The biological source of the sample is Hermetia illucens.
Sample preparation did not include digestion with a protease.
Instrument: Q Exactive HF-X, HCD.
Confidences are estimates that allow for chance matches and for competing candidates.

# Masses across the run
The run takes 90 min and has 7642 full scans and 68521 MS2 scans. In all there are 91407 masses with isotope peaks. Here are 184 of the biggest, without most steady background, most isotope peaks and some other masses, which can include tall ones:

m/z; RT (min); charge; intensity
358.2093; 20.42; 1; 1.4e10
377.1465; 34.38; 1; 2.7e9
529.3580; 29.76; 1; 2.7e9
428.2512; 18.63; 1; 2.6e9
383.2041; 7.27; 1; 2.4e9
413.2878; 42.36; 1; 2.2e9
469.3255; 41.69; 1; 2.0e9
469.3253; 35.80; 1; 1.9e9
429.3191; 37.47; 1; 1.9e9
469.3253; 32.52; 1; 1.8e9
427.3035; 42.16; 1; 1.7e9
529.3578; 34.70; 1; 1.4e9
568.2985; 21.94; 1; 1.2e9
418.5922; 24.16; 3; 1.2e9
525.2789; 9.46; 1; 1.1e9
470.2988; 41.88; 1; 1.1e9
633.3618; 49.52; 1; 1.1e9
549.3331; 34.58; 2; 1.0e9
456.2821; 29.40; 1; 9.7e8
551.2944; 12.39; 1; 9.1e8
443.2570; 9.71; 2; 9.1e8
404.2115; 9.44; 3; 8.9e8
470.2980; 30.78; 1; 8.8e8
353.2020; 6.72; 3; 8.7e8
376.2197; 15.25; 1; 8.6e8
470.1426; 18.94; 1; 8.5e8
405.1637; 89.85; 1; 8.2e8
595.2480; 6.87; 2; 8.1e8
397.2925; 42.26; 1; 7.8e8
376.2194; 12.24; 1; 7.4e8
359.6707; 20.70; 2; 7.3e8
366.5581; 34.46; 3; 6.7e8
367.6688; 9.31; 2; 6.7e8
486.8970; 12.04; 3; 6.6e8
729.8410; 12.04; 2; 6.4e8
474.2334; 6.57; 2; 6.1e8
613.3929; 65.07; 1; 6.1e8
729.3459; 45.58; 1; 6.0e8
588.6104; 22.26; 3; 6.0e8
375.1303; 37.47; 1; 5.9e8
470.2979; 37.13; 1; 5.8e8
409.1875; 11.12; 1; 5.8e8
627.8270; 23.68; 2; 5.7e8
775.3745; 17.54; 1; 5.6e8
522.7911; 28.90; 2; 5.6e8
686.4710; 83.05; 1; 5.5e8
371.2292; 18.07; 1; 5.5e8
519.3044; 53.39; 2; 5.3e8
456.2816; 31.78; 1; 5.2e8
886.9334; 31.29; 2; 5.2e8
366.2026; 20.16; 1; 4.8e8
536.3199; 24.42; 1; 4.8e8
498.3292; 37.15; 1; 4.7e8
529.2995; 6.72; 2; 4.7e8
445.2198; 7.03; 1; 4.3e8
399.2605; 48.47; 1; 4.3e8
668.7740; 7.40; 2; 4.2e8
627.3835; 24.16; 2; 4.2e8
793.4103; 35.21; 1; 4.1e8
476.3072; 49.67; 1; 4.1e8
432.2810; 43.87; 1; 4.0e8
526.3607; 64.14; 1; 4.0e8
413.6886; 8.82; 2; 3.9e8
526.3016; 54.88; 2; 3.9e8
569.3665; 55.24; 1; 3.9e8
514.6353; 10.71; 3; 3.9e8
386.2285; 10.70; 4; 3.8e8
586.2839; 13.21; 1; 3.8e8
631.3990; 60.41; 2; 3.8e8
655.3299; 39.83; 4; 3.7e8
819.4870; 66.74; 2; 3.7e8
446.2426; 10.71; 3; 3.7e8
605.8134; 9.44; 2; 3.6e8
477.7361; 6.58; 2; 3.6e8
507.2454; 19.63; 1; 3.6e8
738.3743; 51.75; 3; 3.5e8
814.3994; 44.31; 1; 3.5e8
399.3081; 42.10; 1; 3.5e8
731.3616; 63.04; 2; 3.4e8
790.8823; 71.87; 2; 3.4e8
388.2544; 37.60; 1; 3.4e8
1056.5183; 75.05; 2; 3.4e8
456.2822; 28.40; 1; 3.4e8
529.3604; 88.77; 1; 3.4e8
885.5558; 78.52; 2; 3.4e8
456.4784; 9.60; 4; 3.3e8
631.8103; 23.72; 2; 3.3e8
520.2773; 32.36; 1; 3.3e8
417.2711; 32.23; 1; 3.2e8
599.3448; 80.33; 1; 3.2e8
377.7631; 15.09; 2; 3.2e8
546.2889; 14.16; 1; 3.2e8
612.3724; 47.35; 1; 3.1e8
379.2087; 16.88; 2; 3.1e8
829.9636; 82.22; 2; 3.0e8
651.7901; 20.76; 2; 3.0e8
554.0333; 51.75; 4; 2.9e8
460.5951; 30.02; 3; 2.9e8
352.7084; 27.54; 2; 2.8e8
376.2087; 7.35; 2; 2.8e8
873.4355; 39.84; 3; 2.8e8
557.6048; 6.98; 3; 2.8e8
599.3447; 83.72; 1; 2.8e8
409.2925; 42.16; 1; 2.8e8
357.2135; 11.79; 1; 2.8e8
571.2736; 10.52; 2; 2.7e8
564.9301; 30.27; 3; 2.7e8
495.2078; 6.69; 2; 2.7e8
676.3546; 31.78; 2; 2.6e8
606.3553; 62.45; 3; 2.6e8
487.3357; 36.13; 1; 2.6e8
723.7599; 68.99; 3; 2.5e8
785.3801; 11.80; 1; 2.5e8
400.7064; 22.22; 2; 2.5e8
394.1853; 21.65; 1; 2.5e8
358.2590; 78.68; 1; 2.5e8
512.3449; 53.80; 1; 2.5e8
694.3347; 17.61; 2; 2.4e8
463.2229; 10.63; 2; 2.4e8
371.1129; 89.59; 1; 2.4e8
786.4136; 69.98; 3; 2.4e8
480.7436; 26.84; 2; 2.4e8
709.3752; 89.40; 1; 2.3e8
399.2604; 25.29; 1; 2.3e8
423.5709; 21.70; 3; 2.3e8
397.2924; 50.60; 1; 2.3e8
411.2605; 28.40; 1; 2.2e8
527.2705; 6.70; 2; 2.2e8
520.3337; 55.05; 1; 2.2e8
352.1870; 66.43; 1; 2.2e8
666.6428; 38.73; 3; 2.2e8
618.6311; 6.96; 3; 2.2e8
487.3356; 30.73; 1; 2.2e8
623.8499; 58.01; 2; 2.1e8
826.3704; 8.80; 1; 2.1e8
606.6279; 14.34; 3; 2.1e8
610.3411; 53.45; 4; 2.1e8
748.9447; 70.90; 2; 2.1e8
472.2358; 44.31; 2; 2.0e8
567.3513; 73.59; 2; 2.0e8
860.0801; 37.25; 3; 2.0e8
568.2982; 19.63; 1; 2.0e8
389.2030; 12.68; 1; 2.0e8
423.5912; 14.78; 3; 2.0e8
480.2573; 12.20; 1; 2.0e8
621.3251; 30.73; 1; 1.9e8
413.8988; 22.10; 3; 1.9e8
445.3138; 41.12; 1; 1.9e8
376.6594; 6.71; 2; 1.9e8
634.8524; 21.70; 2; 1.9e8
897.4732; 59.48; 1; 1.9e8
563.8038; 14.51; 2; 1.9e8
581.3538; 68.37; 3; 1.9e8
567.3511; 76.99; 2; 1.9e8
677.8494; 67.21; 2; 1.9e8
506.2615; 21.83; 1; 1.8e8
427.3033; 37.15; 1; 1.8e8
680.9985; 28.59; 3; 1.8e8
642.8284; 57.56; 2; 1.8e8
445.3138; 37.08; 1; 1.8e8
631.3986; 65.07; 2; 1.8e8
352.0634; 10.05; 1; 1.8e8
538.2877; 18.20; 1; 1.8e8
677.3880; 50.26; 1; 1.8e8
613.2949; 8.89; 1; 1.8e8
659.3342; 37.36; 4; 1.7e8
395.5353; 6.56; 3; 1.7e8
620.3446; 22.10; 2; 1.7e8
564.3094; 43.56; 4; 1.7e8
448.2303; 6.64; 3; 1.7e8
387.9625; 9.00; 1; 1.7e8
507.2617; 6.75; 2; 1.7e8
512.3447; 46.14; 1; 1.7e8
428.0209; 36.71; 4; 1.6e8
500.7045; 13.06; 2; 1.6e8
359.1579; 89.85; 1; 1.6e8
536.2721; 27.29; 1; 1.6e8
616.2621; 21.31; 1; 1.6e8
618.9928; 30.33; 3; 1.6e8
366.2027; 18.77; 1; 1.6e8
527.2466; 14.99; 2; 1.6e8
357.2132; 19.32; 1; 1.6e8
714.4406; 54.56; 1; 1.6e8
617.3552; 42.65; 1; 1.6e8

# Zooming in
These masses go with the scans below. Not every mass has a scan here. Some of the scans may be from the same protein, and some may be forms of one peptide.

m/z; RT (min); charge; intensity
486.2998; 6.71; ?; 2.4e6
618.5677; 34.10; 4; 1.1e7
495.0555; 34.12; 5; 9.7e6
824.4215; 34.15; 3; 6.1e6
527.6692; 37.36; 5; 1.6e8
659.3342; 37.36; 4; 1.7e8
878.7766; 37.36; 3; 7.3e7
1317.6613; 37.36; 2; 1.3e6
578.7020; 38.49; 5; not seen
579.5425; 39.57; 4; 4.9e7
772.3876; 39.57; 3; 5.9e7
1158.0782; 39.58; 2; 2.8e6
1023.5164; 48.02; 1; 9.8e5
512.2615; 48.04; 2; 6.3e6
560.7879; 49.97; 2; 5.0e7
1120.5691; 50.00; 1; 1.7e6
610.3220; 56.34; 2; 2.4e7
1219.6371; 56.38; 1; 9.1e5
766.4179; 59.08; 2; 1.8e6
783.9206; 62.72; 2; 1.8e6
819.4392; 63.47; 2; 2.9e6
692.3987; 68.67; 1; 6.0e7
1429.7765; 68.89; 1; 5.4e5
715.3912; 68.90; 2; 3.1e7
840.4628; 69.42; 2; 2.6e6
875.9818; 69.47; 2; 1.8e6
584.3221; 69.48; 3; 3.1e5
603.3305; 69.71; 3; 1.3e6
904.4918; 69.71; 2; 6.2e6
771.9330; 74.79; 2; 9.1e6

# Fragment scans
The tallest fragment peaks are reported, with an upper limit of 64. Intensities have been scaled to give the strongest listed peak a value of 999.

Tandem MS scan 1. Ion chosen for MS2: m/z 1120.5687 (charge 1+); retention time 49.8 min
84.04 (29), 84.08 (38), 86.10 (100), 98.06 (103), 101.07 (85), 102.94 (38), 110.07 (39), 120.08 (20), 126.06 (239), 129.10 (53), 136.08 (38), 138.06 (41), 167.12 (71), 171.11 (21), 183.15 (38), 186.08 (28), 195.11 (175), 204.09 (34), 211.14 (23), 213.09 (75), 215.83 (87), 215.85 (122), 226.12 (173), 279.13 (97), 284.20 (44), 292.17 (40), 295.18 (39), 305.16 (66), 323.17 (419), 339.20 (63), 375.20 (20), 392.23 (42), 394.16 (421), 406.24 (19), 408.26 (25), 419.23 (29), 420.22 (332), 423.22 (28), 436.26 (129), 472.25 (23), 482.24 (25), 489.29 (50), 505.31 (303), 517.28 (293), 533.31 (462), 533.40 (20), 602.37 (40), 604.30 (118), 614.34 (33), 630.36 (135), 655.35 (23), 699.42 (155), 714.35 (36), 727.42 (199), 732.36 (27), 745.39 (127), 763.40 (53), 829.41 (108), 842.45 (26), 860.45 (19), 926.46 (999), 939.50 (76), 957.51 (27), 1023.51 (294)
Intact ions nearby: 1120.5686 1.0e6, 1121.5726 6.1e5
Ion assignments:
y3 +PDY	394.16
y5 +PI	604.30
y6 +Q	732.36
y7 +P	829.41
y8 +P	926.46
y9 +P	1023.51
b2 +PP	195.11
b3 +P	292.17
b5 +PQ	517.28
b6 +P	614.34
b7 +I	727.42
b9 +PD	939.50
y6-H2O	714.35
a2	167.12
a7	699.42
int PI-CO	183.15
int PI	211.14
int PD	213.09
int PQ	226.12
int PPQ	323.17
int QPI	339.20
int PPPQ	420.22
int PIPD	423.22
int PQPI	436.26
int PPQPI	533.31
int PPPQPI	630.36
imm Q-NH3	84.04
imm L/I	86.10
imm Q	101.07
imm Y	136.08
Likeliest peptide: PPPPQPIPDY
Reliability: 99%
Source protein: Pupal cuticle protein Edg-78E (HERILL_LOCUS13159, A0A7R8Z2C7)

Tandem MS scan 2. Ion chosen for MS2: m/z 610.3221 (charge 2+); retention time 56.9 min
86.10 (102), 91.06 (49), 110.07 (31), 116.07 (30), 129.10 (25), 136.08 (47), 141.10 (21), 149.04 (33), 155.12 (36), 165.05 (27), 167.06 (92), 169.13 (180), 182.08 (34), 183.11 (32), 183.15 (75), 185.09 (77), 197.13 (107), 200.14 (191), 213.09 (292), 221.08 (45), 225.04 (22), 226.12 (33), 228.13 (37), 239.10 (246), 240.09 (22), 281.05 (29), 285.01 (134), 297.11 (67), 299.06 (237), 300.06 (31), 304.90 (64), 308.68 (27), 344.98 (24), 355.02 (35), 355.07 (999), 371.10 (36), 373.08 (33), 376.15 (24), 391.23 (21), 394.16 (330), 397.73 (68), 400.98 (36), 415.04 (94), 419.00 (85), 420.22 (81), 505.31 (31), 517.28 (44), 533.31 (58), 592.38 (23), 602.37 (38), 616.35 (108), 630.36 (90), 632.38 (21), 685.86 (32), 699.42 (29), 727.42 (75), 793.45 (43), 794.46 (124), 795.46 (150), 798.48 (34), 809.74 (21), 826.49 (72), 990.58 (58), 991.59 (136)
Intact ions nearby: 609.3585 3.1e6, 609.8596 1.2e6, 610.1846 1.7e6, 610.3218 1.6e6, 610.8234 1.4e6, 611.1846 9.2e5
Relative to scan 1, the neutral mass is about 99.07 Da heavier. Recurring here: that scan's y3. Shifted by that mass: scan 1's b3 to 391.23 (b4 here), b5 to 616.35 (b6 here), b7 to 826.49 (b8 here).
Ion assignments:
y1 +Y	182.08
y2 +D	297.11
y3 +P	394.16
b2 +VP	197.13
b4 +PP	391.23
b6 +PQ	616.35
b8 +PI	826.49
y3-H2O	376.15
a2	169.13
a8	798.48
imm L/I	86.10
imm Y	136.08
Likeliest peptide: VPPPPQPIPDY
Reliability: 99%
Source protein: Pupal cuticle protein Edg-78E (HERILL_LOCUS13159, A0A7R8Z2C7)

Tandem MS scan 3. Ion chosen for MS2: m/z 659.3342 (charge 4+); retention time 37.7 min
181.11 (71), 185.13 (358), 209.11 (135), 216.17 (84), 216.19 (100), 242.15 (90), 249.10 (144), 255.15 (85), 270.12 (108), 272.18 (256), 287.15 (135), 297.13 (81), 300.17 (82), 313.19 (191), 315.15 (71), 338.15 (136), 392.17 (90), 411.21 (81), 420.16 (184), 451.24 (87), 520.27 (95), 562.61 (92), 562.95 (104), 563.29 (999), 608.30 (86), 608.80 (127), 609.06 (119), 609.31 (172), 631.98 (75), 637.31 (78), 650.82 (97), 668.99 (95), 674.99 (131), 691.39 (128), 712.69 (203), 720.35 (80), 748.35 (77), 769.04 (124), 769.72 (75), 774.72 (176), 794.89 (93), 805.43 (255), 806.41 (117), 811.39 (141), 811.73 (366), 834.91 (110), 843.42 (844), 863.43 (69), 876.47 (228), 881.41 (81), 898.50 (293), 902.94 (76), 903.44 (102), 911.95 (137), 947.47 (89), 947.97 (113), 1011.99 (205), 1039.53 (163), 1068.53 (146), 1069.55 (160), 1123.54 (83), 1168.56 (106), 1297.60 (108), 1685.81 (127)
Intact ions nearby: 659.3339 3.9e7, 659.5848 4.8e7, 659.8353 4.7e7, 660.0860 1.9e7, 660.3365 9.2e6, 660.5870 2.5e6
Ion assignments:
y4	563.29
y5 +K	691.39
y6 +N	805.43
y7 +A	876.47
y8 +Y	1039.53
y8++	520.27
y9 +E	1168.56
y12++ +YKE	794.89
y13++ +P	843.42
y13+++	562.61
y14++ +H	911.95
y14+++	608.30
y15++ +A	947.47
y15+++	631.98
y16++ +E	1011.99
y16+++	674.99
y17++ +I	1068.53
y17+++	712.69
y18+++ +W	774.72
b2 +AL	185.13
b3 +Q	313.19
y13-NH3++	834.91
y14-H2O++	902.94
y14-NH3++	903.44
int AH-CO	181.11
int AH	209.11
int LQ	242.15
int WI-CO	272.18
int QW-CO	287.15
int WI	300.17
int QW	315.15
int EAH	338.15
y13+++ 13C	562.95
y15++ 13C	947.97
Likeliest peptide: ALQWIEAHPYKEEYANKPQRY
Reliability: 99%
Source protein: Pupal cuticle protein Edg-78E (HERILL_LOCUS13159, A0A7R8Z2C7)

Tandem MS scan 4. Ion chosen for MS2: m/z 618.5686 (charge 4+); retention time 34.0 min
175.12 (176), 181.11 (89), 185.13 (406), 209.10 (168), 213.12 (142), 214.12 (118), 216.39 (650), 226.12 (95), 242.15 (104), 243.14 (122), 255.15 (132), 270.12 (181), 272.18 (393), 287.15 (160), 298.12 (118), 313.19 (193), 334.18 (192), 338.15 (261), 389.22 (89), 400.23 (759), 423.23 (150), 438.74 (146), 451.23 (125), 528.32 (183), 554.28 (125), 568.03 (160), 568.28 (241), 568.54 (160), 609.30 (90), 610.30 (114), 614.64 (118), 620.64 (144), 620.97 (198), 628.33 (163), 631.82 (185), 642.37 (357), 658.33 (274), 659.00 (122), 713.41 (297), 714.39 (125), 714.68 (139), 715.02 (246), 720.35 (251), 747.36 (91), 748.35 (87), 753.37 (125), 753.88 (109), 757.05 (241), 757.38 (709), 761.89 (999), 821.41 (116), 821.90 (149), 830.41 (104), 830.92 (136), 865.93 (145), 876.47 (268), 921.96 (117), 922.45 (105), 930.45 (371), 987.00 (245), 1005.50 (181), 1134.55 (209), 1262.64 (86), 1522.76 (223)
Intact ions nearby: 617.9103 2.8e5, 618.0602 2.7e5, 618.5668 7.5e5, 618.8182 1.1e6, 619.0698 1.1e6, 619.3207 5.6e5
Against scan 3, this peptide measures about 163.06 Da lighter. The peaks in common include that scan's b2 and b3. Moved by the same mass: that scan's y4 to 400.23 (y3 here), y5 to 528.32 (y4 here), y6 to 642.37 (y5 here), y7 to 713.41 (y6 here), y8 to 876.47 (y7 here).
Ion assignments:
y1 +R	175.12
y3 +PQ	400.23
y4 +K	528.32
y5 +N	642.37
y6 +A	713.41
y7 +Y	876.47
y7++	438.74
y8 +E	1005.50
y9 +E	1134.55
y10 +K	1262.64
y10++	631.82
y12 +PY	1522.76
y12++	761.89
y13++ +H	830.41
y14++ +A	865.93
y15++ +E	930.45
y15+++	620.64
y16++ +I	987.00
y16+++	658.33
y17+++ +W	720.35
b2 +AL	185.13
b3 +Q	313.19
y12-NH3++	753.37
y13-H2O++	821.41
y13-NH3++	821.90
y15-NH3++	921.96
int AH-CO	181.11
int AH	209.10
int PQ	226.12
int LQ	242.15
int EAH	338.15
int PYK	389.22
int IEAH	451.23
y15+++ 13C	620.97
y13++ 13C	830.92
Likeliest peptide: ALQWIEAHPYKEEYANKPQR
Reliability: 99%
Source protein: Pupal cuticle protein Edg-78E (HERILL_LOCUS13159, A0A7R8Z2C7)

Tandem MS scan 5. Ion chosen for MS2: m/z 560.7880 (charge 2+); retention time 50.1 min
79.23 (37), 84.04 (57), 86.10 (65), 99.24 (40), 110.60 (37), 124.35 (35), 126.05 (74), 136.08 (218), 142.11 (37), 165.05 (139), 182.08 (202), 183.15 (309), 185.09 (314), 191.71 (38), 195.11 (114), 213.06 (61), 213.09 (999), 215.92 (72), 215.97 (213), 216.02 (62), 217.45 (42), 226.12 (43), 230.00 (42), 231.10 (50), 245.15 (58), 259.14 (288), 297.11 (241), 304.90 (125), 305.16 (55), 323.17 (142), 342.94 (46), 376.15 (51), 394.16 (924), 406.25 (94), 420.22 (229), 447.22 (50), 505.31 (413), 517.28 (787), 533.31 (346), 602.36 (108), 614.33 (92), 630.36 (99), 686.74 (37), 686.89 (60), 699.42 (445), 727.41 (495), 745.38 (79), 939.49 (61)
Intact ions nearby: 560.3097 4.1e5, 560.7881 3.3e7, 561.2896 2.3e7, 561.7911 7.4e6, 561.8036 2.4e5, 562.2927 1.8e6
The same neutral mass as scan 1, in a different charge state and at about the same time. Recurring here: that scan's b2, b5, b6, b7, b9 and y3.
Ion assignments:
y1 +Y	182.08
y2 +D	297.11
y3 +P	394.16
b2 +PP	195.11
b5 +PPQ	517.28
b6 +P	614.33
b7 +I	727.41
b9 +PD	939.49
y3-H2O	376.15
a7	699.42
int PPQ	323.17
int PPPQ	420.22
int PPQPI	533.31
int PPPQPI	630.36
imm Q-NH3	84.04
imm L/I	86.10
imm Y	136.08
Likeliest peptide: PPPPQPIPDY
Reliability: 99%
Source protein: Pupal cuticle protein Edg-78E (HERILL_LOCUS13159, A0A7R8Z2C7)

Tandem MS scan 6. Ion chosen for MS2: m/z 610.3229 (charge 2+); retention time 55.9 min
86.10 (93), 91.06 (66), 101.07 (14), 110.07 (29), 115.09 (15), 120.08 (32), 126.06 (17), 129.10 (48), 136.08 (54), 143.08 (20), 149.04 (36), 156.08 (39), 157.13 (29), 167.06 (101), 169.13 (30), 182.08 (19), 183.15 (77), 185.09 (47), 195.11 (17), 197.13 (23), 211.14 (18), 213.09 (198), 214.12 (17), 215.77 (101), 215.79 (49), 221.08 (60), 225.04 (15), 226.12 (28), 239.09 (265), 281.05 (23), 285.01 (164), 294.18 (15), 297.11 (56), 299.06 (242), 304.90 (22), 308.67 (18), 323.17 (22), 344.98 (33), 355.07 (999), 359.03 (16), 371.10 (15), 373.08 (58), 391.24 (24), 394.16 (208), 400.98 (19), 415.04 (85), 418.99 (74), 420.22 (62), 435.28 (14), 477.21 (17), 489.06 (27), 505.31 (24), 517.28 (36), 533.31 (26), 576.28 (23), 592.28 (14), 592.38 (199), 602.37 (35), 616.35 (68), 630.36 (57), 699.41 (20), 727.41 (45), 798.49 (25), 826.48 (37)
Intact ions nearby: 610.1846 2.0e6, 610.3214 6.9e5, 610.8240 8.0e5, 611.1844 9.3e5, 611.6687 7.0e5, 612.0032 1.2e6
Same precursor as scan 2. Recurring here: that scan's b2, b4, b6, b8, y1, y2 and y3.
Ion assignments:
y1 +Y	182.08
y2 +D	297.11
y3 +P	394.16
b2 +VP	197.13
b3 +P	294.18
b4 +P	391.24
b6 +PQ	616.35
b8 +PI	826.48
a2	169.13
a8	798.49
imm L/I	86.10
imm Q	101.07
imm Y	136.08
Likeliest peptide: VPPPPQPIPDY
Reliability: 90%
Source protein: Pupal cuticle protein Edg-78E (HERILL_LOCUS13159, A0A7R8Z2C7)

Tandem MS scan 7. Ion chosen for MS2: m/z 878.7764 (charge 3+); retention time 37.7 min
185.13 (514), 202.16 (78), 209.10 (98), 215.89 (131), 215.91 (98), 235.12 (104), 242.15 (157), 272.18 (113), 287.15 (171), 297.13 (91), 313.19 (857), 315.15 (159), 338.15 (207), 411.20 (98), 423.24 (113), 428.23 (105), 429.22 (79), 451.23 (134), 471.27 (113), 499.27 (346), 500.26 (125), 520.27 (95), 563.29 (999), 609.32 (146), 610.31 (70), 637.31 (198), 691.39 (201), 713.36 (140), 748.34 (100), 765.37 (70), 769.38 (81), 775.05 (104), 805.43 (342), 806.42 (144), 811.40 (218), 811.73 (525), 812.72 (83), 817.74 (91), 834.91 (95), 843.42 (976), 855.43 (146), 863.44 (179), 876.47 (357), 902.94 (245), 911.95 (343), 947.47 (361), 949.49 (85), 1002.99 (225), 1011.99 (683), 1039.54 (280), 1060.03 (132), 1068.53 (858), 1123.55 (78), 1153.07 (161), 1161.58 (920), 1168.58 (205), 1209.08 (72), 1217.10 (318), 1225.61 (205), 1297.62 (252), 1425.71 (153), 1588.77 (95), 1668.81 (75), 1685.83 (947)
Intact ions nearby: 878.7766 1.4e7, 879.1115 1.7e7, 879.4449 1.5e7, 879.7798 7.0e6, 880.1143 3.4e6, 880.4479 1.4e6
Same neutral mass as scan 3, at another charge and at about the same time. The peaks in common include scan 3's y8, y8++, y9, y13++, y14++, y15++, y16++ and y17++.
Ion assignments:
y4	563.29
y5 +K	691.39
y6 +N	805.43
y7 +A	876.47
y8 +Y	1039.54
y8++	520.27
y9 +E	1168.58
y10 +E	1297.62
y11 +K	1425.71
y11++	713.36
y12 +Y	1588.77
y13 +P	1685.83
y13++	843.42
y14++ +H	911.95
y15++ +A	947.47
y16++ +E	1011.99
y17++ +I	1068.53
y18++ +W	1161.58
y19++ +Q	1225.61
b2 +AL	185.13
b3 +Q	313.19
b4 +W	499.27
b8	949.49
y13-NH3	1668.81
y13-NH3++	834.91
y14-H2O++	902.94
y16-H2O++	1002.99
y19-NH3++	1217.10
a4	471.27
int AH	209.10
int HP	235.12
int LQ	242.15
int QW-CO	287.15
int QW	315.15
int EAH	338.15
int WIE-H2O	411.20
int LQW	428.23
int WIE	429.22
int IEAH	451.23
Likeliest peptide: ALQWIEAHPYKEEYANKPQRY
Reliability: 99%
Source protein: Pupal cuticle protein Edg-78E (HERILL_LOCUS13159, A0A7R8Z2C7)

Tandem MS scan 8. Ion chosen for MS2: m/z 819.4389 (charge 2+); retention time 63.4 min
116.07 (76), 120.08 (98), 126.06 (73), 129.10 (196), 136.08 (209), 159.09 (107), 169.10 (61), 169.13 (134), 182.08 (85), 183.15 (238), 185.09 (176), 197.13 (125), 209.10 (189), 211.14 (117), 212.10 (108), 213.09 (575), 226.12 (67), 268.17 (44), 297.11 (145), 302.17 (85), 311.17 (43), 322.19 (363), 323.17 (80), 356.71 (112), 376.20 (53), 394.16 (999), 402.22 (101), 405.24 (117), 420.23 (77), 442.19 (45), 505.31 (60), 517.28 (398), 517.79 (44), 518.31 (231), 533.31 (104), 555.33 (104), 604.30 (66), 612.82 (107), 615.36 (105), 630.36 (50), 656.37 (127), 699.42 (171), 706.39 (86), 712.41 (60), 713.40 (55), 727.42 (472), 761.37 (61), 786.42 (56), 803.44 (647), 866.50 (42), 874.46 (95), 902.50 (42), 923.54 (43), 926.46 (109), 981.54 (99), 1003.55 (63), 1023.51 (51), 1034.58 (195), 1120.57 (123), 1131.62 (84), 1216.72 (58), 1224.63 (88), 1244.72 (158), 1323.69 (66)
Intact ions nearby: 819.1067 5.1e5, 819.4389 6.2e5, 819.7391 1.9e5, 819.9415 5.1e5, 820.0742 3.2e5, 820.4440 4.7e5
Compared with scan 6, the neutral mass is about 418.23 Da heavier. Recurring here: scan 6's y1, y2 and y3. Moved by the same mass: scan 6's b2 to 615.36 (b6 here), b3 to 712.41 (b7 here), b6 to 1034.58 (b10 here), b8 to 1244.72 (b12 here).
Ion assignments:
y1 +Y	182.08
y2 +D	297.11
y3 +P	394.16
y5 +PI	604.30
y8 +PPQ	926.46
y9 +P	1023.51
y10 +P	1120.57
b2 +AH	209.10
b3 +L	322.19
b5 +PV	518.31
b6 +P	615.36
b7 +P	712.41
b7++	356.71
b8++ +P	405.24
b10 +PQ	1034.58
b10++	517.79
b12 +PI	1244.72
a12	1216.72
int PPPQ	420.23
int PPPPQ	517.28
int PPQPI	533.31
imm Y	136.08
Likeliest peptide: AHLPVPPPPQPIPDY
Reliability: 99%
Source protein: Pupal cuticle protein Edg-78E (HERILL_LOCUS13159, A0A7R8Z2C7)

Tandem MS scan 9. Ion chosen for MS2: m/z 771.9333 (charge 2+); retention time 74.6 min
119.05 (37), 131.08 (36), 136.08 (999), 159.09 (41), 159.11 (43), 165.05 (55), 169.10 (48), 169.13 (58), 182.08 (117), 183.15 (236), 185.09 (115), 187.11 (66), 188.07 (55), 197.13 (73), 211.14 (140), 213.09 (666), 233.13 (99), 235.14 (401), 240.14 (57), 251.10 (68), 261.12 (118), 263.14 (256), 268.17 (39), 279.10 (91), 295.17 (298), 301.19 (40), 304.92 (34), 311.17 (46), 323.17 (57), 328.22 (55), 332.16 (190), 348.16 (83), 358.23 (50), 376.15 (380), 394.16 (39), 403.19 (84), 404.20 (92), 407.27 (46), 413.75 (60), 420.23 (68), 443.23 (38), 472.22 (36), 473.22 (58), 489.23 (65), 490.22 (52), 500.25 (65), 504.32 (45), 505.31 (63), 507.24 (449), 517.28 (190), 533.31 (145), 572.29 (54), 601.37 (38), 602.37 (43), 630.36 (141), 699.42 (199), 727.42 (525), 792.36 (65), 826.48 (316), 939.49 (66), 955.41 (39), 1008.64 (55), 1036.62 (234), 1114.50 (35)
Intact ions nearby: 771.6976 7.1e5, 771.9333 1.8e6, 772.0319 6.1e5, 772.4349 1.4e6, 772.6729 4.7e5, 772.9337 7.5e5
Ion assignments:
y2 +YI	295.17
y4 +PD	507.24
b2 +LP	211.14
b4 +VP	407.27
b5 +P	504.32
b6 +P	601.37
b8 +PQ	826.48
b10 +PI	1036.62
y4-H2O	489.23
a2	183.15
int PPQ	323.17
int PDY	376.15
int PPPPQ	517.28
int PPQPI	533.31
int PPPQPI	630.36
imm Y	136.08
Likeliest peptide: LPVPPPPQPIPDYI
Reliability: 99%
Source protein: Pupal cuticle protein Edg-78E (HERILL_LOCUS13159, A0A7R8Z2C7)

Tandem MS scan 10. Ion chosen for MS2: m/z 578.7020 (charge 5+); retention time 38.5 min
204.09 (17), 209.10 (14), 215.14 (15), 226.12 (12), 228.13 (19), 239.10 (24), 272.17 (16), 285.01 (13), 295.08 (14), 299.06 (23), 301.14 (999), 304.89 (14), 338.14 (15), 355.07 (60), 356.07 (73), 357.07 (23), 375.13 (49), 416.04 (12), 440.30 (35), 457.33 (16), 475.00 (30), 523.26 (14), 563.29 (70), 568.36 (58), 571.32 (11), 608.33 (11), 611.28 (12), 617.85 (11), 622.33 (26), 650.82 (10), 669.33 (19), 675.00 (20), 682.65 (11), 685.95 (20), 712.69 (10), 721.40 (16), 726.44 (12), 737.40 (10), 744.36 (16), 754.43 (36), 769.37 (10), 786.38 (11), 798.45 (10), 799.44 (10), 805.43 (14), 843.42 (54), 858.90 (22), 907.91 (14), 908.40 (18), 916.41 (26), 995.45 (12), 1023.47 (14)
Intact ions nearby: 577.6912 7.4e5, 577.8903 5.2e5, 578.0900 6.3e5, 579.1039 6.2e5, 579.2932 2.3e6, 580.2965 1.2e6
Against scan 3, this peptide measures about 255.17 Da heavier. Recurring here: scan 3's y4, y6, y13++, y16+++ and y17+++. Shifted by that mass: scan 3's b2 to 440.30 (b4 here), b3 to 568.36 (b5 here).
Ion assignments:
y4	563.29
y6 +NK	805.43
y13++	843.42
y16+++ +EAH	675.00
y17+++ +I	712.69
b4	440.30
b5 +Q	568.36
b6 +W	754.43
y12-NH3++	786.38
b6-NH3	737.40
a6	726.44
Likeliest peptide: VRALQWIEAHPYKEEYANKPQRY
Reliability: 90%
Source protein: Pupal cuticle protein Edg-78E (HERILL_LOCUS13159, A0A7R8Z2C7)

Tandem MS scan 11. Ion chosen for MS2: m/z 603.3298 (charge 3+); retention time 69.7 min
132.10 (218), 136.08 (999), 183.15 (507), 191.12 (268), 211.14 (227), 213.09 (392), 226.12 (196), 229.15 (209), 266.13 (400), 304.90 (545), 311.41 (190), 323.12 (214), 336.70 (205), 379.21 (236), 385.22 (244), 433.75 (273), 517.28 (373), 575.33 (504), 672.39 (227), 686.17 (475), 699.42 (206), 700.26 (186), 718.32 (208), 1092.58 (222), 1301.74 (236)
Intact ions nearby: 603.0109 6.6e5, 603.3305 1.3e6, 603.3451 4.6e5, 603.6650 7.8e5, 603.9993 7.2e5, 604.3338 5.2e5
Ion assignments:
y1 +I	132.10
b3 +GAH	266.13
b4 +L	379.21
b6 +PV	575.33
b7 +P	672.39
b7++	336.70
b8++ +P	385.22
b9++ +P	433.75
b13	1301.74
int LP-CO	183.15
int LP	211.14
int PD	213.09
int PQ	226.12
int PPPPQ	517.28
imm Y	136.08
Likeliest peptide: GAHLPVPPPPQPIPDYI
Reliability: 99%
Source protein: Pupal cuticle protein Edg-78E (HERILL_LOCUS13159, A0A7R8Z2C7)

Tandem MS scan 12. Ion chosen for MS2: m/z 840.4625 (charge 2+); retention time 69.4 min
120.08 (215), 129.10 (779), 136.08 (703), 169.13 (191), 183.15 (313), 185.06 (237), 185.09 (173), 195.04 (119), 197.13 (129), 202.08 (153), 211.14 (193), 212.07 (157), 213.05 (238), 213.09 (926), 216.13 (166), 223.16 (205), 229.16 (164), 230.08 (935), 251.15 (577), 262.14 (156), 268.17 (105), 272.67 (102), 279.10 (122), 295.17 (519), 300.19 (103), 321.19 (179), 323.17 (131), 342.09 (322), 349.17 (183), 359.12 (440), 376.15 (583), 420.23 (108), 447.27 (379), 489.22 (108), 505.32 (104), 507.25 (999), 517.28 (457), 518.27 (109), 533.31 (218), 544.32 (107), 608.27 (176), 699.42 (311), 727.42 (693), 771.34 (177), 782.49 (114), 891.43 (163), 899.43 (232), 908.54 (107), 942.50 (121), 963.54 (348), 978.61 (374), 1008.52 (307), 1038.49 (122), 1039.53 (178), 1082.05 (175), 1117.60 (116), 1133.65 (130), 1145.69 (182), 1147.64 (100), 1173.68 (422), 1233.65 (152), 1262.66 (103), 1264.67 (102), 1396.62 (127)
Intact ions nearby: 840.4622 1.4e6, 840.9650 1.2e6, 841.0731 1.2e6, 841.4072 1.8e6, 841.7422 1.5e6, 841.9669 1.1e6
Against scan 11, the neutral mass is about 128.06 Da lighter. Shifted by that mass: that scan's b4 to 251.15 (b2 here), b6 to 447.27 (b4 here), b7 to 544.32 (b5 here), b13 to 1173.68 (b11 here).
Ion assignments:
y2 +YI	295.17
y4 +PD	507.25
y8	942.50
y11 +PPP	1233.65
b2 +HL	251.15
b4 +PV	447.27
b5 +P	544.32
b9	963.54
b11 +PI	1173.68
a2	223.16
a11	1145.69
int PPQ	323.17
int PDY	376.15
int PPPPQ	517.28
int PPQPI	533.31
imm Y	136.08
Likeliest peptide: HLPVPPPPQPIPDYI
Reliability: 99%
Source protein: Pupal cuticle protein Edg-78E (HERILL_LOCUS13159, A0A7R8Z2C7)
Probable second peptide in the scan: DNEFGYSNRVVDLIKYMQSKD, charge 3, m/z 841.07; its peaks: b2 230.08, y2 262.14, y3 349.17, b3 359.12, y5 608.27, y6 771.34, y7 899.43, b12 1396.62

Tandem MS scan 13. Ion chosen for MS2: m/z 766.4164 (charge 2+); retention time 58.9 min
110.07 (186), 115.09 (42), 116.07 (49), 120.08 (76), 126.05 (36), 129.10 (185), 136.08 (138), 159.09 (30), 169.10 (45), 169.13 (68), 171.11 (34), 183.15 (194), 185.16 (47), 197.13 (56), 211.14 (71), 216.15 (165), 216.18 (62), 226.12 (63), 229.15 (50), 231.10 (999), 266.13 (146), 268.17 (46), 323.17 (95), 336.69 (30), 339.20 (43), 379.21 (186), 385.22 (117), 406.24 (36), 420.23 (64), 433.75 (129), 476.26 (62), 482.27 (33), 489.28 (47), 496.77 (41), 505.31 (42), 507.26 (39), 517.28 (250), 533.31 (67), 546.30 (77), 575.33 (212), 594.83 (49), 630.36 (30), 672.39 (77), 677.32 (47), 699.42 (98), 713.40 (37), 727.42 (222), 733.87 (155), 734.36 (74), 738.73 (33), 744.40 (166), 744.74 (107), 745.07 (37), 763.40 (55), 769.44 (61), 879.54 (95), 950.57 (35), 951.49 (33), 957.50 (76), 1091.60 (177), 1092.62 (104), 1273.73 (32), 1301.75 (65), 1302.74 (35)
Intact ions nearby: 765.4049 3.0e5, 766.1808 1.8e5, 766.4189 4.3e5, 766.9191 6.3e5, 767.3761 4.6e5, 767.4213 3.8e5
Against scan 11, the neutral mass is about 276.15 Da lighter. Shared peaks include scan 11's b3, b4, b6, b7, b7++, b8++ and b9++.
Ion assignments:
y2 +PD	231.10
y7	763.40
y9 +PP	957.50
b3 +GAH	266.13
b4 +L	379.21
b5 +P	476.26
b6 +V	575.33
b7 +P	672.39
b7++	336.69
b8 +P	769.44
b8++	385.22
b9++ +P	433.75
b10++ +P	482.27
b11 +Q	1091.60
b11++	546.30
b12++ +P	594.83
int PV-CO	169.13
int LP-CO	183.15
int PV	197.13
int LP	211.14
int PQ	226.12
int PPQ	323.17
int QPI	339.20
int PPPQ	420.23
int PPPPQ	517.28
int PPQPI	533.31
int PPPQPI	630.36
imm H	110.07
Likeliest peptide: GAHLPVPPPPQPIPD
Reliability: 99%
Source protein: Pupal cuticle protein Edg-78E (HERILL_LOCUS13159, A0A7R8Z2C7)

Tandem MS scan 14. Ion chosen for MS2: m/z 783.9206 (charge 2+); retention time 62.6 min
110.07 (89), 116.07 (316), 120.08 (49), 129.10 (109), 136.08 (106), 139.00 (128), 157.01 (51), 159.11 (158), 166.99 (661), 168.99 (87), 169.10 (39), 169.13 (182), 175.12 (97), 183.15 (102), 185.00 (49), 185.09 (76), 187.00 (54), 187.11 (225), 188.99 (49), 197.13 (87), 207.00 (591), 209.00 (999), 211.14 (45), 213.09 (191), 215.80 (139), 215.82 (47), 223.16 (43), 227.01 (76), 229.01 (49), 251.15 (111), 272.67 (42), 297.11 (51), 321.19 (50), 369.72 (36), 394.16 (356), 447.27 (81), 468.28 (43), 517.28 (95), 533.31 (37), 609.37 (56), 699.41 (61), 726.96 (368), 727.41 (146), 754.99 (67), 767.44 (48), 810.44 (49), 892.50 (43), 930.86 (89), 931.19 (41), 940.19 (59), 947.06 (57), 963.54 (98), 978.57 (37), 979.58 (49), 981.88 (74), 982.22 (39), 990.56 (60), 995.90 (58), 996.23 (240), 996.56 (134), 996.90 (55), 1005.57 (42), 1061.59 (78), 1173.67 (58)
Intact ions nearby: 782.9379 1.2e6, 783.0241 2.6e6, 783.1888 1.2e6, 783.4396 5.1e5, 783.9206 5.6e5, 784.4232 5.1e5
Against scan 8, this peptide measures about 71.04 Da lighter. Recurring here: that scan's y2 and y3. Moved by the same mass, divided by the ion's charge: that scan's b3 to 251.15 (b2 here), b5 to 447.27 (b4 here), b8++ to 369.72 (b7++ here), b10 to 963.54 (b9 here), b12 to 1173.67 (b11 here).
Ion assignments:
y2 +DY	297.11
y3 +P	394.16
b2 +HL	251.15
b4 +PV	447.27
b7++ +PPP	369.72
b9 +PQ	963.54
b11 +PI	1173.67
a2	223.16
imm H	110.07
imm Y	136.08
Likeliest peptide: HLPVPPPPQPIPDY
Reliability: 90%
Source protein: Pupal cuticle protein Edg-78E (HERILL_LOCUS13159, A0A7R8Z2C7)

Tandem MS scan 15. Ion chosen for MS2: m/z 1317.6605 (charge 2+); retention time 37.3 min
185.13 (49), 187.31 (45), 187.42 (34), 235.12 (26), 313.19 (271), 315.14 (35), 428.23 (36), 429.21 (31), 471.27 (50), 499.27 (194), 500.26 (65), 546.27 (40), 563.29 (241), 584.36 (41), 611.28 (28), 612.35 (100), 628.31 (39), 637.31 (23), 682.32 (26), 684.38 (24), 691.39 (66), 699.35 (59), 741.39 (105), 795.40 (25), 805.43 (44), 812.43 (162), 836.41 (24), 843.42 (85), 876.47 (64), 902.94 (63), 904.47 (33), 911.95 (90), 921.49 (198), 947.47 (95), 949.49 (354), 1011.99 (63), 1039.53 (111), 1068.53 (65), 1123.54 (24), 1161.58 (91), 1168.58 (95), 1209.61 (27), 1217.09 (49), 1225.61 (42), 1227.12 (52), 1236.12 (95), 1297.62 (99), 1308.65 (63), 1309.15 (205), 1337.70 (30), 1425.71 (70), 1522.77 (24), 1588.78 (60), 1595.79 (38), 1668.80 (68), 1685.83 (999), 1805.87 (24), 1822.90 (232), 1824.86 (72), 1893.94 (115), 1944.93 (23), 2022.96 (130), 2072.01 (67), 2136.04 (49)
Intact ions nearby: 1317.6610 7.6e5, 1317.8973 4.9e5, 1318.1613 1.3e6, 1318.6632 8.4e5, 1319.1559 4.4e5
Same neutral mass as scan 7, in a different charge state and at about the same time. The peaks in common include that scan's y13, y13++, y14++, y15++, y16++, y17++, y18++ and y19++.
Ion assignments:
y4	563.29
y5 +K	691.39
y6 +N	805.43
y7 +A	876.47
y8 +Y	1039.53
y9 +E	1168.58
y10 +E	1297.62
y11 +K	1425.71
y12 +Y	1588.78
y13 +P	1685.83
y13++	843.42
y14 +H	1822.90
y14++	911.95
y15 +A	1893.94
y15++	947.47
y16 +E	2022.96
y16++	1011.99
y17 +I	2136.04
y17++	1068.53
y18++ +W	1161.58
y19++ +Q	1225.61
b2 +AL	185.13
b3 +Q	313.19
b4 +W	499.27
b5 +I	612.35
b6 +E	741.39
b7 +A	812.43
b8 +H	949.49
b10 +PY	1209.61
b11 +K	1337.70
b13 +EE	1595.79
b17	2072.01
b20++ +PQR	1227.12
y4-NH3	546.27
y13-NH3	1668.80
y14-NH3	1805.87
y14-H2O++	902.94
y19-NH3++	1217.09
b7-NH3	795.40
a4	471.27
a5	584.36
a8	921.49
prec-H2O++	1308.65
prec-NH3++	1309.15
int HP	235.12
int QW	315.14
int LQW	428.23
int WIE	429.21
Likeliest peptide: ALQWIEAHPYKEEYANKPQRY
Reliability: 99%
Source protein: Pupal cuticle protein Edg-78E (HERILL_LOCUS13159, A0A7R8Z2C7)

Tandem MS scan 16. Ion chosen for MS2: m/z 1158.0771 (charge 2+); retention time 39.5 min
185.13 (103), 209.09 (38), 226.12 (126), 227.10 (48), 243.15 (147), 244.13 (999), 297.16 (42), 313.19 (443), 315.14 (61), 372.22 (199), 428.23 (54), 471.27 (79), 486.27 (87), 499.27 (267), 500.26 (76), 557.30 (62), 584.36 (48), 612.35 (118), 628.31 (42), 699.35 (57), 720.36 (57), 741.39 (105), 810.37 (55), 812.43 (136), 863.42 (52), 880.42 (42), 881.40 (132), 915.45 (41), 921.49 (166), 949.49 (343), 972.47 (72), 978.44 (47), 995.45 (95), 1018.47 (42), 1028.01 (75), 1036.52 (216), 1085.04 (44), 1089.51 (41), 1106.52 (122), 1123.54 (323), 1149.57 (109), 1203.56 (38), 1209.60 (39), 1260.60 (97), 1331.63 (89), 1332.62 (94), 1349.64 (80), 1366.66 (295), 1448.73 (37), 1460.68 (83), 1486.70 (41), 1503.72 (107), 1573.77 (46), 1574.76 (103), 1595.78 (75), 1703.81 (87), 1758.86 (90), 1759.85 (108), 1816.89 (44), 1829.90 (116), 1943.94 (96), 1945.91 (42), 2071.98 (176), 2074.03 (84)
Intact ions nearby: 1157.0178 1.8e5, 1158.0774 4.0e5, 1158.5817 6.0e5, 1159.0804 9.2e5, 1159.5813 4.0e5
Relative to scan 4, the neutral mass is about 156.11 Da lighter. Shared peaks include that scan's b2 and b3. Shifted by that mass: that scan's y3 to 244.13 (y2 here), y4 to 372.22 (y3 here), y5 to 486.27 (y4 here), y6 to 557.30 (y5 here), y7 to 720.36 (y6 here).
Ion assignments:
y2 +PQ	244.13
y3 +K	372.22
y4 +N	486.27
y5 +A	557.30
y6 +Y	720.36
y8 +EE	978.44
y11 +PYK	1366.66
y12 +H	1503.72
y13 +A	1574.76
y14 +E	1703.81
y15 +I	1816.89
b2 +AL	185.13
b3 +Q	313.19
b4 +W	499.27
b5 +I	612.35
b6 +E	741.39
b7 +A	812.43
b8 +H	949.49
b10 +PY	1209.60
b13 +KEE	1595.78
b14 +Y	1758.86
b15 +A	1829.90
b15++	915.45
b16 +N	1943.94
b16++	972.47
b17++ +K	1036.52
b18++ +P	1085.04
y2-H2O	226.12
y2-NH3	227.10
y11-NH3	1349.64
y12-NH3	1486.70
b12-H2O	1448.73
b17-NH3++	1028.01
a4	471.27
a5	584.36
a8	921.49
prec-NH3++	1149.57
int NK	243.15
int QW	315.14
int LQW	428.23
int PYKEEY	810.37
Likeliest peptide: ALQWIEAHPYKEEYANKPQ
Reliability: 99%
Source protein: Pupal cuticle protein Edg-78E (HERILL_LOCUS13159, A0A7R8Z2C7)

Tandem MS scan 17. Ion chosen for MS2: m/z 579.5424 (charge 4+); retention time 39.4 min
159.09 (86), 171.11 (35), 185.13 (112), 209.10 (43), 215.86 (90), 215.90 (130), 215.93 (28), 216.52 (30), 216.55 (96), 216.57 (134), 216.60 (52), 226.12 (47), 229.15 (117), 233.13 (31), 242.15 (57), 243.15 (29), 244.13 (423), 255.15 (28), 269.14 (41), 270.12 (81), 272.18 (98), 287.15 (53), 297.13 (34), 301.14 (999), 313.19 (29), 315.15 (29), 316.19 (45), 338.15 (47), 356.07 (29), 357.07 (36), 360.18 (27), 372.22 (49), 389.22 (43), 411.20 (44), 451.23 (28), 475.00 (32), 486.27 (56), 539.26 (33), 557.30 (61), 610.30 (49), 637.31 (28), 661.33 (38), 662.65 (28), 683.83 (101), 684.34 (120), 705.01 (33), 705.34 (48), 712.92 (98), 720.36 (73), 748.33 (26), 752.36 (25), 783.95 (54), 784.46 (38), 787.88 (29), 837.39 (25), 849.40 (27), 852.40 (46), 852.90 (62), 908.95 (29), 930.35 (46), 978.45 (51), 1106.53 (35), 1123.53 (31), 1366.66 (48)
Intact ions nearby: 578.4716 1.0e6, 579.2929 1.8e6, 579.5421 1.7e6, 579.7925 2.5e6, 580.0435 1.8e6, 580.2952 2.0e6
Same neutral mass as scan 16, at another charge and at about the same time. The peaks in common include that scan's b3, y2, y3, y4, y5, y6, y8 and y11.
Ion assignments:
y2 +PQ	244.13
y3 +K	372.22
y4 +N	486.27
y5 +A	557.30
y6 +Y	720.36
y7 +E	849.40
y8 +E	978.45
y9 +K	1106.53
y11 +PY	1366.66
y11++	683.83
y12++ +H	752.36
y13++ +A	787.88
y14++ +E	852.40
y15++ +I	908.95
b2 +AL	185.13
b3 +Q	313.19
y2-H2O	226.12
int EAH	338.15
int PYK	389.22
int IEAH	451.23
imm W	159.09
y11++ 13C	684.34
y14++ 13C	852.90
Likeliest peptide: ALQWIEAHPYKEEYANKPQ
Reliability: 99%
Source protein: Pupal cuticle protein Edg-78E (HERILL_LOCUS13159, A0A7R8Z2C7)

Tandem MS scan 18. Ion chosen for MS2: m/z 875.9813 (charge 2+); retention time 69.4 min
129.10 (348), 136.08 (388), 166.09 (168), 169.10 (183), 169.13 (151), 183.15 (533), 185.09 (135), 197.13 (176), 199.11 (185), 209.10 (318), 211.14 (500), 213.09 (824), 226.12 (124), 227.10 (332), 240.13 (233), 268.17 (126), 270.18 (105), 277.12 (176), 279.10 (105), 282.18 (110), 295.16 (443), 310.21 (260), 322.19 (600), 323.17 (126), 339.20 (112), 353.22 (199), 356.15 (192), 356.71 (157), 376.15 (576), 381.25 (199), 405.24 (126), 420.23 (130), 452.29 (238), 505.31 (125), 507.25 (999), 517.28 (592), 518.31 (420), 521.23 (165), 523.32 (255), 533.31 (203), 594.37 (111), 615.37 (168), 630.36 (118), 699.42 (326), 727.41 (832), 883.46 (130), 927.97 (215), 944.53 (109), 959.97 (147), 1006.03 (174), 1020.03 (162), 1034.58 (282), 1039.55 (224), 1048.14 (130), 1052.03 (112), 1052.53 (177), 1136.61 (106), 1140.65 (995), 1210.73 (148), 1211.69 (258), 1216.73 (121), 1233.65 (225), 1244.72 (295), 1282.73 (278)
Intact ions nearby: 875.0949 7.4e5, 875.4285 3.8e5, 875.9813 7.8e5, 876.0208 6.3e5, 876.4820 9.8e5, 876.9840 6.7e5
Relative to scan 11, the neutral mass is about 57.02 Da lighter. Shifted by that mass, divided by the ion's charge: scan 11's b3 to 209.10 (b2 here), b4 to 322.19 (b3 here), b6 to 518.31 (b5 here), b7 to 615.37 (b6 here), b9++ to 405.24 (b8++ here).
Ion assignments:
y2 +YI	295.16
y4 +PD	507.25
y9	1039.55
y10 +P	1136.61
y11 +P	1233.65
b2 +AH	209.10
b3 +L	322.19
b5 +PV	518.31
b6 +P	615.37
b8++ +PP	405.24
b10 +PQ	1034.58
b12 +PI	1244.72
int LPV	310.21
int PPQ	323.17
int QPI	339.20
int PDY	376.15
int PPPQ	420.23
int PPPPQ	517.28
int PPQPI	533.31
int PPPQPI	630.36
imm Y	136.08
Likeliest peptide: AHLPVPPPPQPIPDYI
Reliability: 99%
Source protein: Pupal cuticle protein Edg-78E (HERILL_LOCUS13159, A0A7R8Z2C7)

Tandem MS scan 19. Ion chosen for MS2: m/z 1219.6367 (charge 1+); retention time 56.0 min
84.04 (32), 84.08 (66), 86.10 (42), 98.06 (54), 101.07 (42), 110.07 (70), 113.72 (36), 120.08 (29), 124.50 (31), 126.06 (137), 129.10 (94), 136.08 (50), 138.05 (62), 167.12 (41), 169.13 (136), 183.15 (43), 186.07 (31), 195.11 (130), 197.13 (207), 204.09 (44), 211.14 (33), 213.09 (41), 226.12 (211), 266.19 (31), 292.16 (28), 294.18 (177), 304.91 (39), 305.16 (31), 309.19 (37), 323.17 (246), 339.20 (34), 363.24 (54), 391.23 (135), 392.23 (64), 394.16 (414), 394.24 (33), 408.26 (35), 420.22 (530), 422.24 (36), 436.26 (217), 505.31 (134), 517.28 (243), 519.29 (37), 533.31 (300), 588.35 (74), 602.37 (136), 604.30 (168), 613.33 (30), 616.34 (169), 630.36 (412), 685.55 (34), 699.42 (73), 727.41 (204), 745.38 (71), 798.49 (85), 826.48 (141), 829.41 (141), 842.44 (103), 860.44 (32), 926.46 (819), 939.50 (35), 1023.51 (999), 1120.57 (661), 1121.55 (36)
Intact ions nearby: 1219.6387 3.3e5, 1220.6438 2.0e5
Same neutral mass as scan 2, in a different charge state. The peaks in common include scan 2's b2, b4, b6, b8 and y3.
Ion assignments:
y3 +PDY	394.16
y5 +PI	604.30
y7 +PQ	829.41
y8 +P	926.46
y9 +P	1023.51
y10 +P	1120.57
b2 +VP	197.13
b3 +P	294.18
b4 +P	391.23
b6 +PQ	616.34
b8 +PI	826.48
a2	169.13
a3	266.19
a4	363.24
a6	588.35
a8	798.49
int PP-CO	167.12
int PI-CO	183.15
int PP	195.11
int PI	211.14
int PD	213.09
int PQ	226.12
int PPP	292.16
int PPQ	323.17
int QPI	339.20
int PPPQ	420.22
int PQPI	436.26
int PPPPQ	517.28
int PPQPI	533.31
int PPPQPI	630.36
imm Q-NH3	84.04
imm L/I	86.10
imm Q	101.07
imm Y	136.08
Likeliest peptide: VPPPPQPIPDY
Reliability: 99%
Source protein: Pupal cuticle protein Edg-78E (HERILL_LOCUS13159, A0A7R8Z2C7)

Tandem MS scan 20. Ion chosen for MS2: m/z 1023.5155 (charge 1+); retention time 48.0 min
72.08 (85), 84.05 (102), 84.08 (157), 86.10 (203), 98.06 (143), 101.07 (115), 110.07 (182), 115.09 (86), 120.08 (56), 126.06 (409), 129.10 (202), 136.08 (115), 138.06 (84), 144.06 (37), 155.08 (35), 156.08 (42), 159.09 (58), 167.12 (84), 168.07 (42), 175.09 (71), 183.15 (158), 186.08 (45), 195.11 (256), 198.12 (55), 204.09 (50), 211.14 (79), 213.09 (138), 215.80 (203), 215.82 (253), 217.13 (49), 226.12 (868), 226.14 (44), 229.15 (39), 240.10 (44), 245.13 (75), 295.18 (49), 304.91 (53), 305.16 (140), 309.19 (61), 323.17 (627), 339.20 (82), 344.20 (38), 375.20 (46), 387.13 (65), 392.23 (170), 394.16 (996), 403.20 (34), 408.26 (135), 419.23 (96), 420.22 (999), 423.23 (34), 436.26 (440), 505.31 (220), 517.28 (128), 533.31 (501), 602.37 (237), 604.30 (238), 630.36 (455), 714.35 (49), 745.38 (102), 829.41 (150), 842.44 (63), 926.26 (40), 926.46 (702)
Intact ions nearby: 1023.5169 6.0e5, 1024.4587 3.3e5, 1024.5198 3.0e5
Compared with scan 1, this peptide measures about 97.05 Da lighter. Recurring here: that scan's b2, y3, y5, y7 and y8. Shifted by that mass: that scan's b5 to 420.22 (b4 here), b6 to 517.28 (b5 here), b7 to 630.36 (b6 here), b9 to 842.44 (b8 here).
Ion assignments:
y3 +PDY	394.16
y5 +PI	604.30
y7 +PQ	829.41
y8 +P	926.46
b2 +PP	195.11
b4 +PQ	420.22
b5 +P	517.28
b6 +I	630.36
b8 +PD	842.44
y6-H2O	714.35
b4-NH3	403.20
a2	167.12
a4	392.23
a6	602.37
int PPQ	323.17
int QPI	339.20
int PIPD	423.23
int PQPI	436.26
int PPQPI	533.31
imm Q-NH3	84.05
imm L/I	86.10
imm Q	101.07
imm Y	136.08
Likeliest peptide: PPPQPIPDY
Reliability: 98%
Source protein: Pupal cuticle protein Edg-78E (HERILL_LOCUS13159, A0A7R8Z2C7)

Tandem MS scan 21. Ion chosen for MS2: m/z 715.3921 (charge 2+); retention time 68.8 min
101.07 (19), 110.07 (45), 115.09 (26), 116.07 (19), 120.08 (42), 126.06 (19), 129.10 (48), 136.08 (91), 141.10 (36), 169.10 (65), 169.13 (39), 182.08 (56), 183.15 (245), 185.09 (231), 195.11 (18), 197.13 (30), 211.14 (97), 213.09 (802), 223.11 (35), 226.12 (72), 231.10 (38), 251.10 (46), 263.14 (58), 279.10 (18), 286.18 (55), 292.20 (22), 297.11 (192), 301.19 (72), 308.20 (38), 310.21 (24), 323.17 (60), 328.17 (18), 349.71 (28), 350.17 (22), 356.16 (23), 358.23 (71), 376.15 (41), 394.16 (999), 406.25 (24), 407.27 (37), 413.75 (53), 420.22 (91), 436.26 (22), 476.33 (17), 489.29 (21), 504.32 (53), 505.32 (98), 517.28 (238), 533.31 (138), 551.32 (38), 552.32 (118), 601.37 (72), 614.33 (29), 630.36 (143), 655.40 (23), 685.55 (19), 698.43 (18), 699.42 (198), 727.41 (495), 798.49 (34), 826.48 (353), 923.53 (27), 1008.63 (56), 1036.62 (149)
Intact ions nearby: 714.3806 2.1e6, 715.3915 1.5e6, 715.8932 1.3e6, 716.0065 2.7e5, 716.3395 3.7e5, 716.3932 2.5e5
Compared with scan 9, this peptide measures about 113.08 Da lighter. Recurring here: that scan's b2, b4, b5, b6, b8 and b10. Moved by the same mass: scan 9's y2 to 182.08 (y1 here), y4 to 394.16 (y3 here).
Ion assignments:
y1 +Y	182.08
y2 +D	297.11
y3 +P	394.16
b2 +LP	211.14
b3 +V	310.21
b4 +P	407.27
b5 +P	504.32
b6 +P	601.37
b7 +P	698.43
b8 +Q	826.48
b9 +P	923.53
b10 +I	1036.62
y2-H2O	279.10
y3-H2O	376.15
b3-H2O	292.20
a2	183.15
a5	476.33
a8	798.49
a10	1008.63
int PIP	308.20
int PPQ	323.17
int PPPQ	420.22
int PQPI	436.26
int PPPPQ	517.28
int PPQPI	533.31
int PPPPQP	614.33
int PPPQPI	630.36
imm Q	101.07
imm Y	136.08
Likeliest peptide: LPVPPPPQPIPDY
Reliability: 99%
Source protein: Pupal cuticle protein Edg-78E (HERILL_LOCUS13159, A0A7R8Z2C7)

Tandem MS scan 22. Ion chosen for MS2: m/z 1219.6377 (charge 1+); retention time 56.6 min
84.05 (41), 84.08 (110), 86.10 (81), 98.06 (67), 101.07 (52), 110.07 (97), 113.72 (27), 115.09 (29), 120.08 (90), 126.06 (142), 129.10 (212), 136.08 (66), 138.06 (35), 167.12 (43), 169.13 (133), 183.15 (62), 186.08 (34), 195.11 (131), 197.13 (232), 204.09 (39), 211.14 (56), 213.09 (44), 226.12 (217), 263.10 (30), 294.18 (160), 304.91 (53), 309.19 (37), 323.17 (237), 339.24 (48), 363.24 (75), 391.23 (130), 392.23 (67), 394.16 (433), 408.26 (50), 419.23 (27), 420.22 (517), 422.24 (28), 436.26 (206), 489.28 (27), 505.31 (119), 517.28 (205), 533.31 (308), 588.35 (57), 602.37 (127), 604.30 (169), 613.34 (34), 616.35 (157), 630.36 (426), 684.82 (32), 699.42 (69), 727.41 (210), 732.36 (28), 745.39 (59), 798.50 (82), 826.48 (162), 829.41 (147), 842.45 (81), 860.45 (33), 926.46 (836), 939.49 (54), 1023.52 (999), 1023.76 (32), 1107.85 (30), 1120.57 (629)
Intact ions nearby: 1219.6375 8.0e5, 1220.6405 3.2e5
The same neutral mass as scan 2, in a different charge state and at about the same time. Shared peaks include that scan's b2, b4, b6, b8 and y3.
Ion assignments:
y3 +PDY	394.16
y5 +PI	604.30
y6 +Q	732.36
y7 +P	829.41
y8 +P	926.46
y9 +P	1023.52
y10 +P	1120.57
b2 +VP	197.13
b3 +P	294.18
b4 +P	391.23
b6 +PQ	616.35
b8 +PI	826.48
a2	169.13
a4	363.24
a6	588.35
int PP-CO	167.12
int PI-CO	183.15
int PP	195.11
int PI	211.14
int PD	213.09
int PQ	226.12
int PPQ	323.17
int PPPQ	420.22
int PQPI	436.26
int PPPPQ	517.28
int PPQPI	533.31
int PPPQPI	630.36
imm Q-NH3	84.05
imm L/I	86.10
imm Q	101.07
imm Y	136.08
Likeliest peptide: VPPPPQPIPDY
Reliability: 99%
Source protein: Pupal cuticle protein Edg-78E (HERILL_LOCUS13159, A0A7R8Z2C7)

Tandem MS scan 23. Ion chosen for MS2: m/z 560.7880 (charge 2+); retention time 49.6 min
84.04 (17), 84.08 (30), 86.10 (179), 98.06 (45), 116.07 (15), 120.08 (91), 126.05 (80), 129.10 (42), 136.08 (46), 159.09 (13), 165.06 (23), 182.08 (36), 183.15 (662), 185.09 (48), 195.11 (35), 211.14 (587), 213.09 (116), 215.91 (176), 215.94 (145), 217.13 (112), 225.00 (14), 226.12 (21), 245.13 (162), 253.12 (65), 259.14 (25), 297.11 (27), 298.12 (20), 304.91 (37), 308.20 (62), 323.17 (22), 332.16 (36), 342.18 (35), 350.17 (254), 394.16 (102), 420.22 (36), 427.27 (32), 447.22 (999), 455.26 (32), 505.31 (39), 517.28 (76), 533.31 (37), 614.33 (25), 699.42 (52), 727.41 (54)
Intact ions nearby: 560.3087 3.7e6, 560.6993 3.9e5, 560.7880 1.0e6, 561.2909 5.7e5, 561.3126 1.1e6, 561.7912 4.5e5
Same precursor as scan 5. Shared peaks include that scan's b2, b5, b6, b7, y1, y2 and y3.
Ion assignments:
y1 +Y	182.08
y2 +D	297.11
y3 +P	394.16
b2 +PP	195.11
b5 +PPQ	517.28
b6 +P	614.33
b7 +I	727.41
a7	699.42
imm Q-NH3	84.04
imm L/I	86.10
imm Y	136.08
Likeliest peptide: PPPPQPIPDY
Reliability: 90%
Source protein: Pupal cuticle protein Edg-78E (HERILL_LOCUS13159, A0A7R8Z2C7)

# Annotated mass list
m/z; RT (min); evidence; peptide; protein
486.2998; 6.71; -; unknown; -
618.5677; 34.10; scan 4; ALQWIEAHPYKEEYANKPQR; Pupal cuticle protein Edg-78E (A0A7R8Z2C7)
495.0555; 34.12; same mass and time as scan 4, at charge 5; ALQWIEAHPYKEEYANKPQR; Pupal cuticle protein Edg-78E (A0A7R8Z2C7)
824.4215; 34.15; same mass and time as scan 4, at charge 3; ALQWIEAHPYKEEYANKPQR; Pupal cuticle protein Edg-78E (A0A7R8Z2C7)
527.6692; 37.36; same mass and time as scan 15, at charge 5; ALQWIEAHPYKEEYANKPQRY; Pupal cuticle protein Edg-78E (A0A7R8Z2C7)
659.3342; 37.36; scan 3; ALQWIEAHPYKEEYANKPQRY; Pupal cuticle protein Edg-78E (A0A7R8Z2C7)
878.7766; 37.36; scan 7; ALQWIEAHPYKEEYANKPQRY; Pupal cuticle protein Edg-78E (A0A7R8Z2C7)
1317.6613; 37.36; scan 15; ALQWIEAHPYKEEYANKPQRY; Pupal cuticle protein Edg-78E (A0A7R8Z2C7)
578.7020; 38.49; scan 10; VRALQWIEAHPYKEEYANKPQRY; Pupal cuticle protein Edg-78E (A0A7R8Z2C7)
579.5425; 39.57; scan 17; ALQWIEAHPYKEEYANKPQ; Pupal cuticle protein Edg-78E (A0A7R8Z2C7)
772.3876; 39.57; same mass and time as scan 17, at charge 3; ALQWIEAHPYKEEYANKPQ; Pupal cuticle protein Edg-78E (A0A7R8Z2C7)
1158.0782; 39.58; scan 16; ALQWIEAHPYKEEYANKPQ; Pupal cuticle protein Edg-78E (A0A7R8Z2C7)
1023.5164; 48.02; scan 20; PPPQPIPDY; Pupal cuticle protein Edg-78E (A0A7R8Z2C7)
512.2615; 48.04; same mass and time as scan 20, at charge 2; PPPQPIPDY; Pupal cuticle protein Edg-78E (A0A7R8Z2C7)
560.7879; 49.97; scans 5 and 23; PPPPQPIPDY; Pupal cuticle protein Edg-78E (A0A7R8Z2C7)
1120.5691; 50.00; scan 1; PPPPQPIPDY; Pupal cuticle protein Edg-78E (A0A7R8Z2C7)
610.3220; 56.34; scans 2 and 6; VPPPPQPIPDY; Pupal cuticle protein Edg-78E (A0A7R8Z2C7)
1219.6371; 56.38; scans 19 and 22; VPPPPQPIPDY; Pupal cuticle protein Edg-78E (A0A7R8Z2C7)
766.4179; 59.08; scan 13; GAHLPVPPPPQPIPD; Pupal cuticle protein Edg-78E (A0A7R8Z2C7)
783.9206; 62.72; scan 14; HLPVPPPPQPIPDY; Pupal cuticle protein Edg-78E (A0A7R8Z2C7)
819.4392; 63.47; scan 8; AHLPVPPPPQPIPDY; Pupal cuticle protein Edg-78E (A0A7R8Z2C7)
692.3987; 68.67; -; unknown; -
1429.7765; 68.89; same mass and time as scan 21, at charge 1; LPVPPPPQPIPDY; Pupal cuticle protein Edg-78E (A0A7R8Z2C7)
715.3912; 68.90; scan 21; LPVPPPPQPIPDY; Pupal cuticle protein Edg-78E (A0A7R8Z2C7)
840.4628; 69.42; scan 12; HLPVPPPPQPIPDYI; Pupal cuticle protein Edg-78E (A0A7R8Z2C7)
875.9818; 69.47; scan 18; AHLPVPPPPQPIPDYI; Pupal cuticle protein Edg-78E (A0A7R8Z2C7)
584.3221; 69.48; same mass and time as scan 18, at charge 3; AHLPVPPPPQPIPDYI; Pupal cuticle protein Edg-78E (A0A7R8Z2C7)
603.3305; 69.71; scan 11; GAHLPVPPPPQPIPDYI; Pupal cuticle protein Edg-78E (A0A7R8Z2C7)
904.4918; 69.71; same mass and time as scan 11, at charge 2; GAHLPVPPPPQPIPDYI; Pupal cuticle protein Edg-78E (A0A7R8Z2C7)
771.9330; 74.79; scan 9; LPVPPPPQPIPDYI; Pupal cuticle protein Edg-78E (A0A7R8Z2C7)

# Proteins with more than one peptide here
- Scans 1, 2, 3, 4, 5, 6, 7, 8, 9, 10, 11, 12, 13, 14, 15, 16, 17, 18, 19, 20, 21, 22 and 23: 15 peptides of Pupal cuticle protein Edg-78E (HERILL_LOCUS13159, A0A7R8Z2C7). These scans cover residues 90-129 of its 129 residues.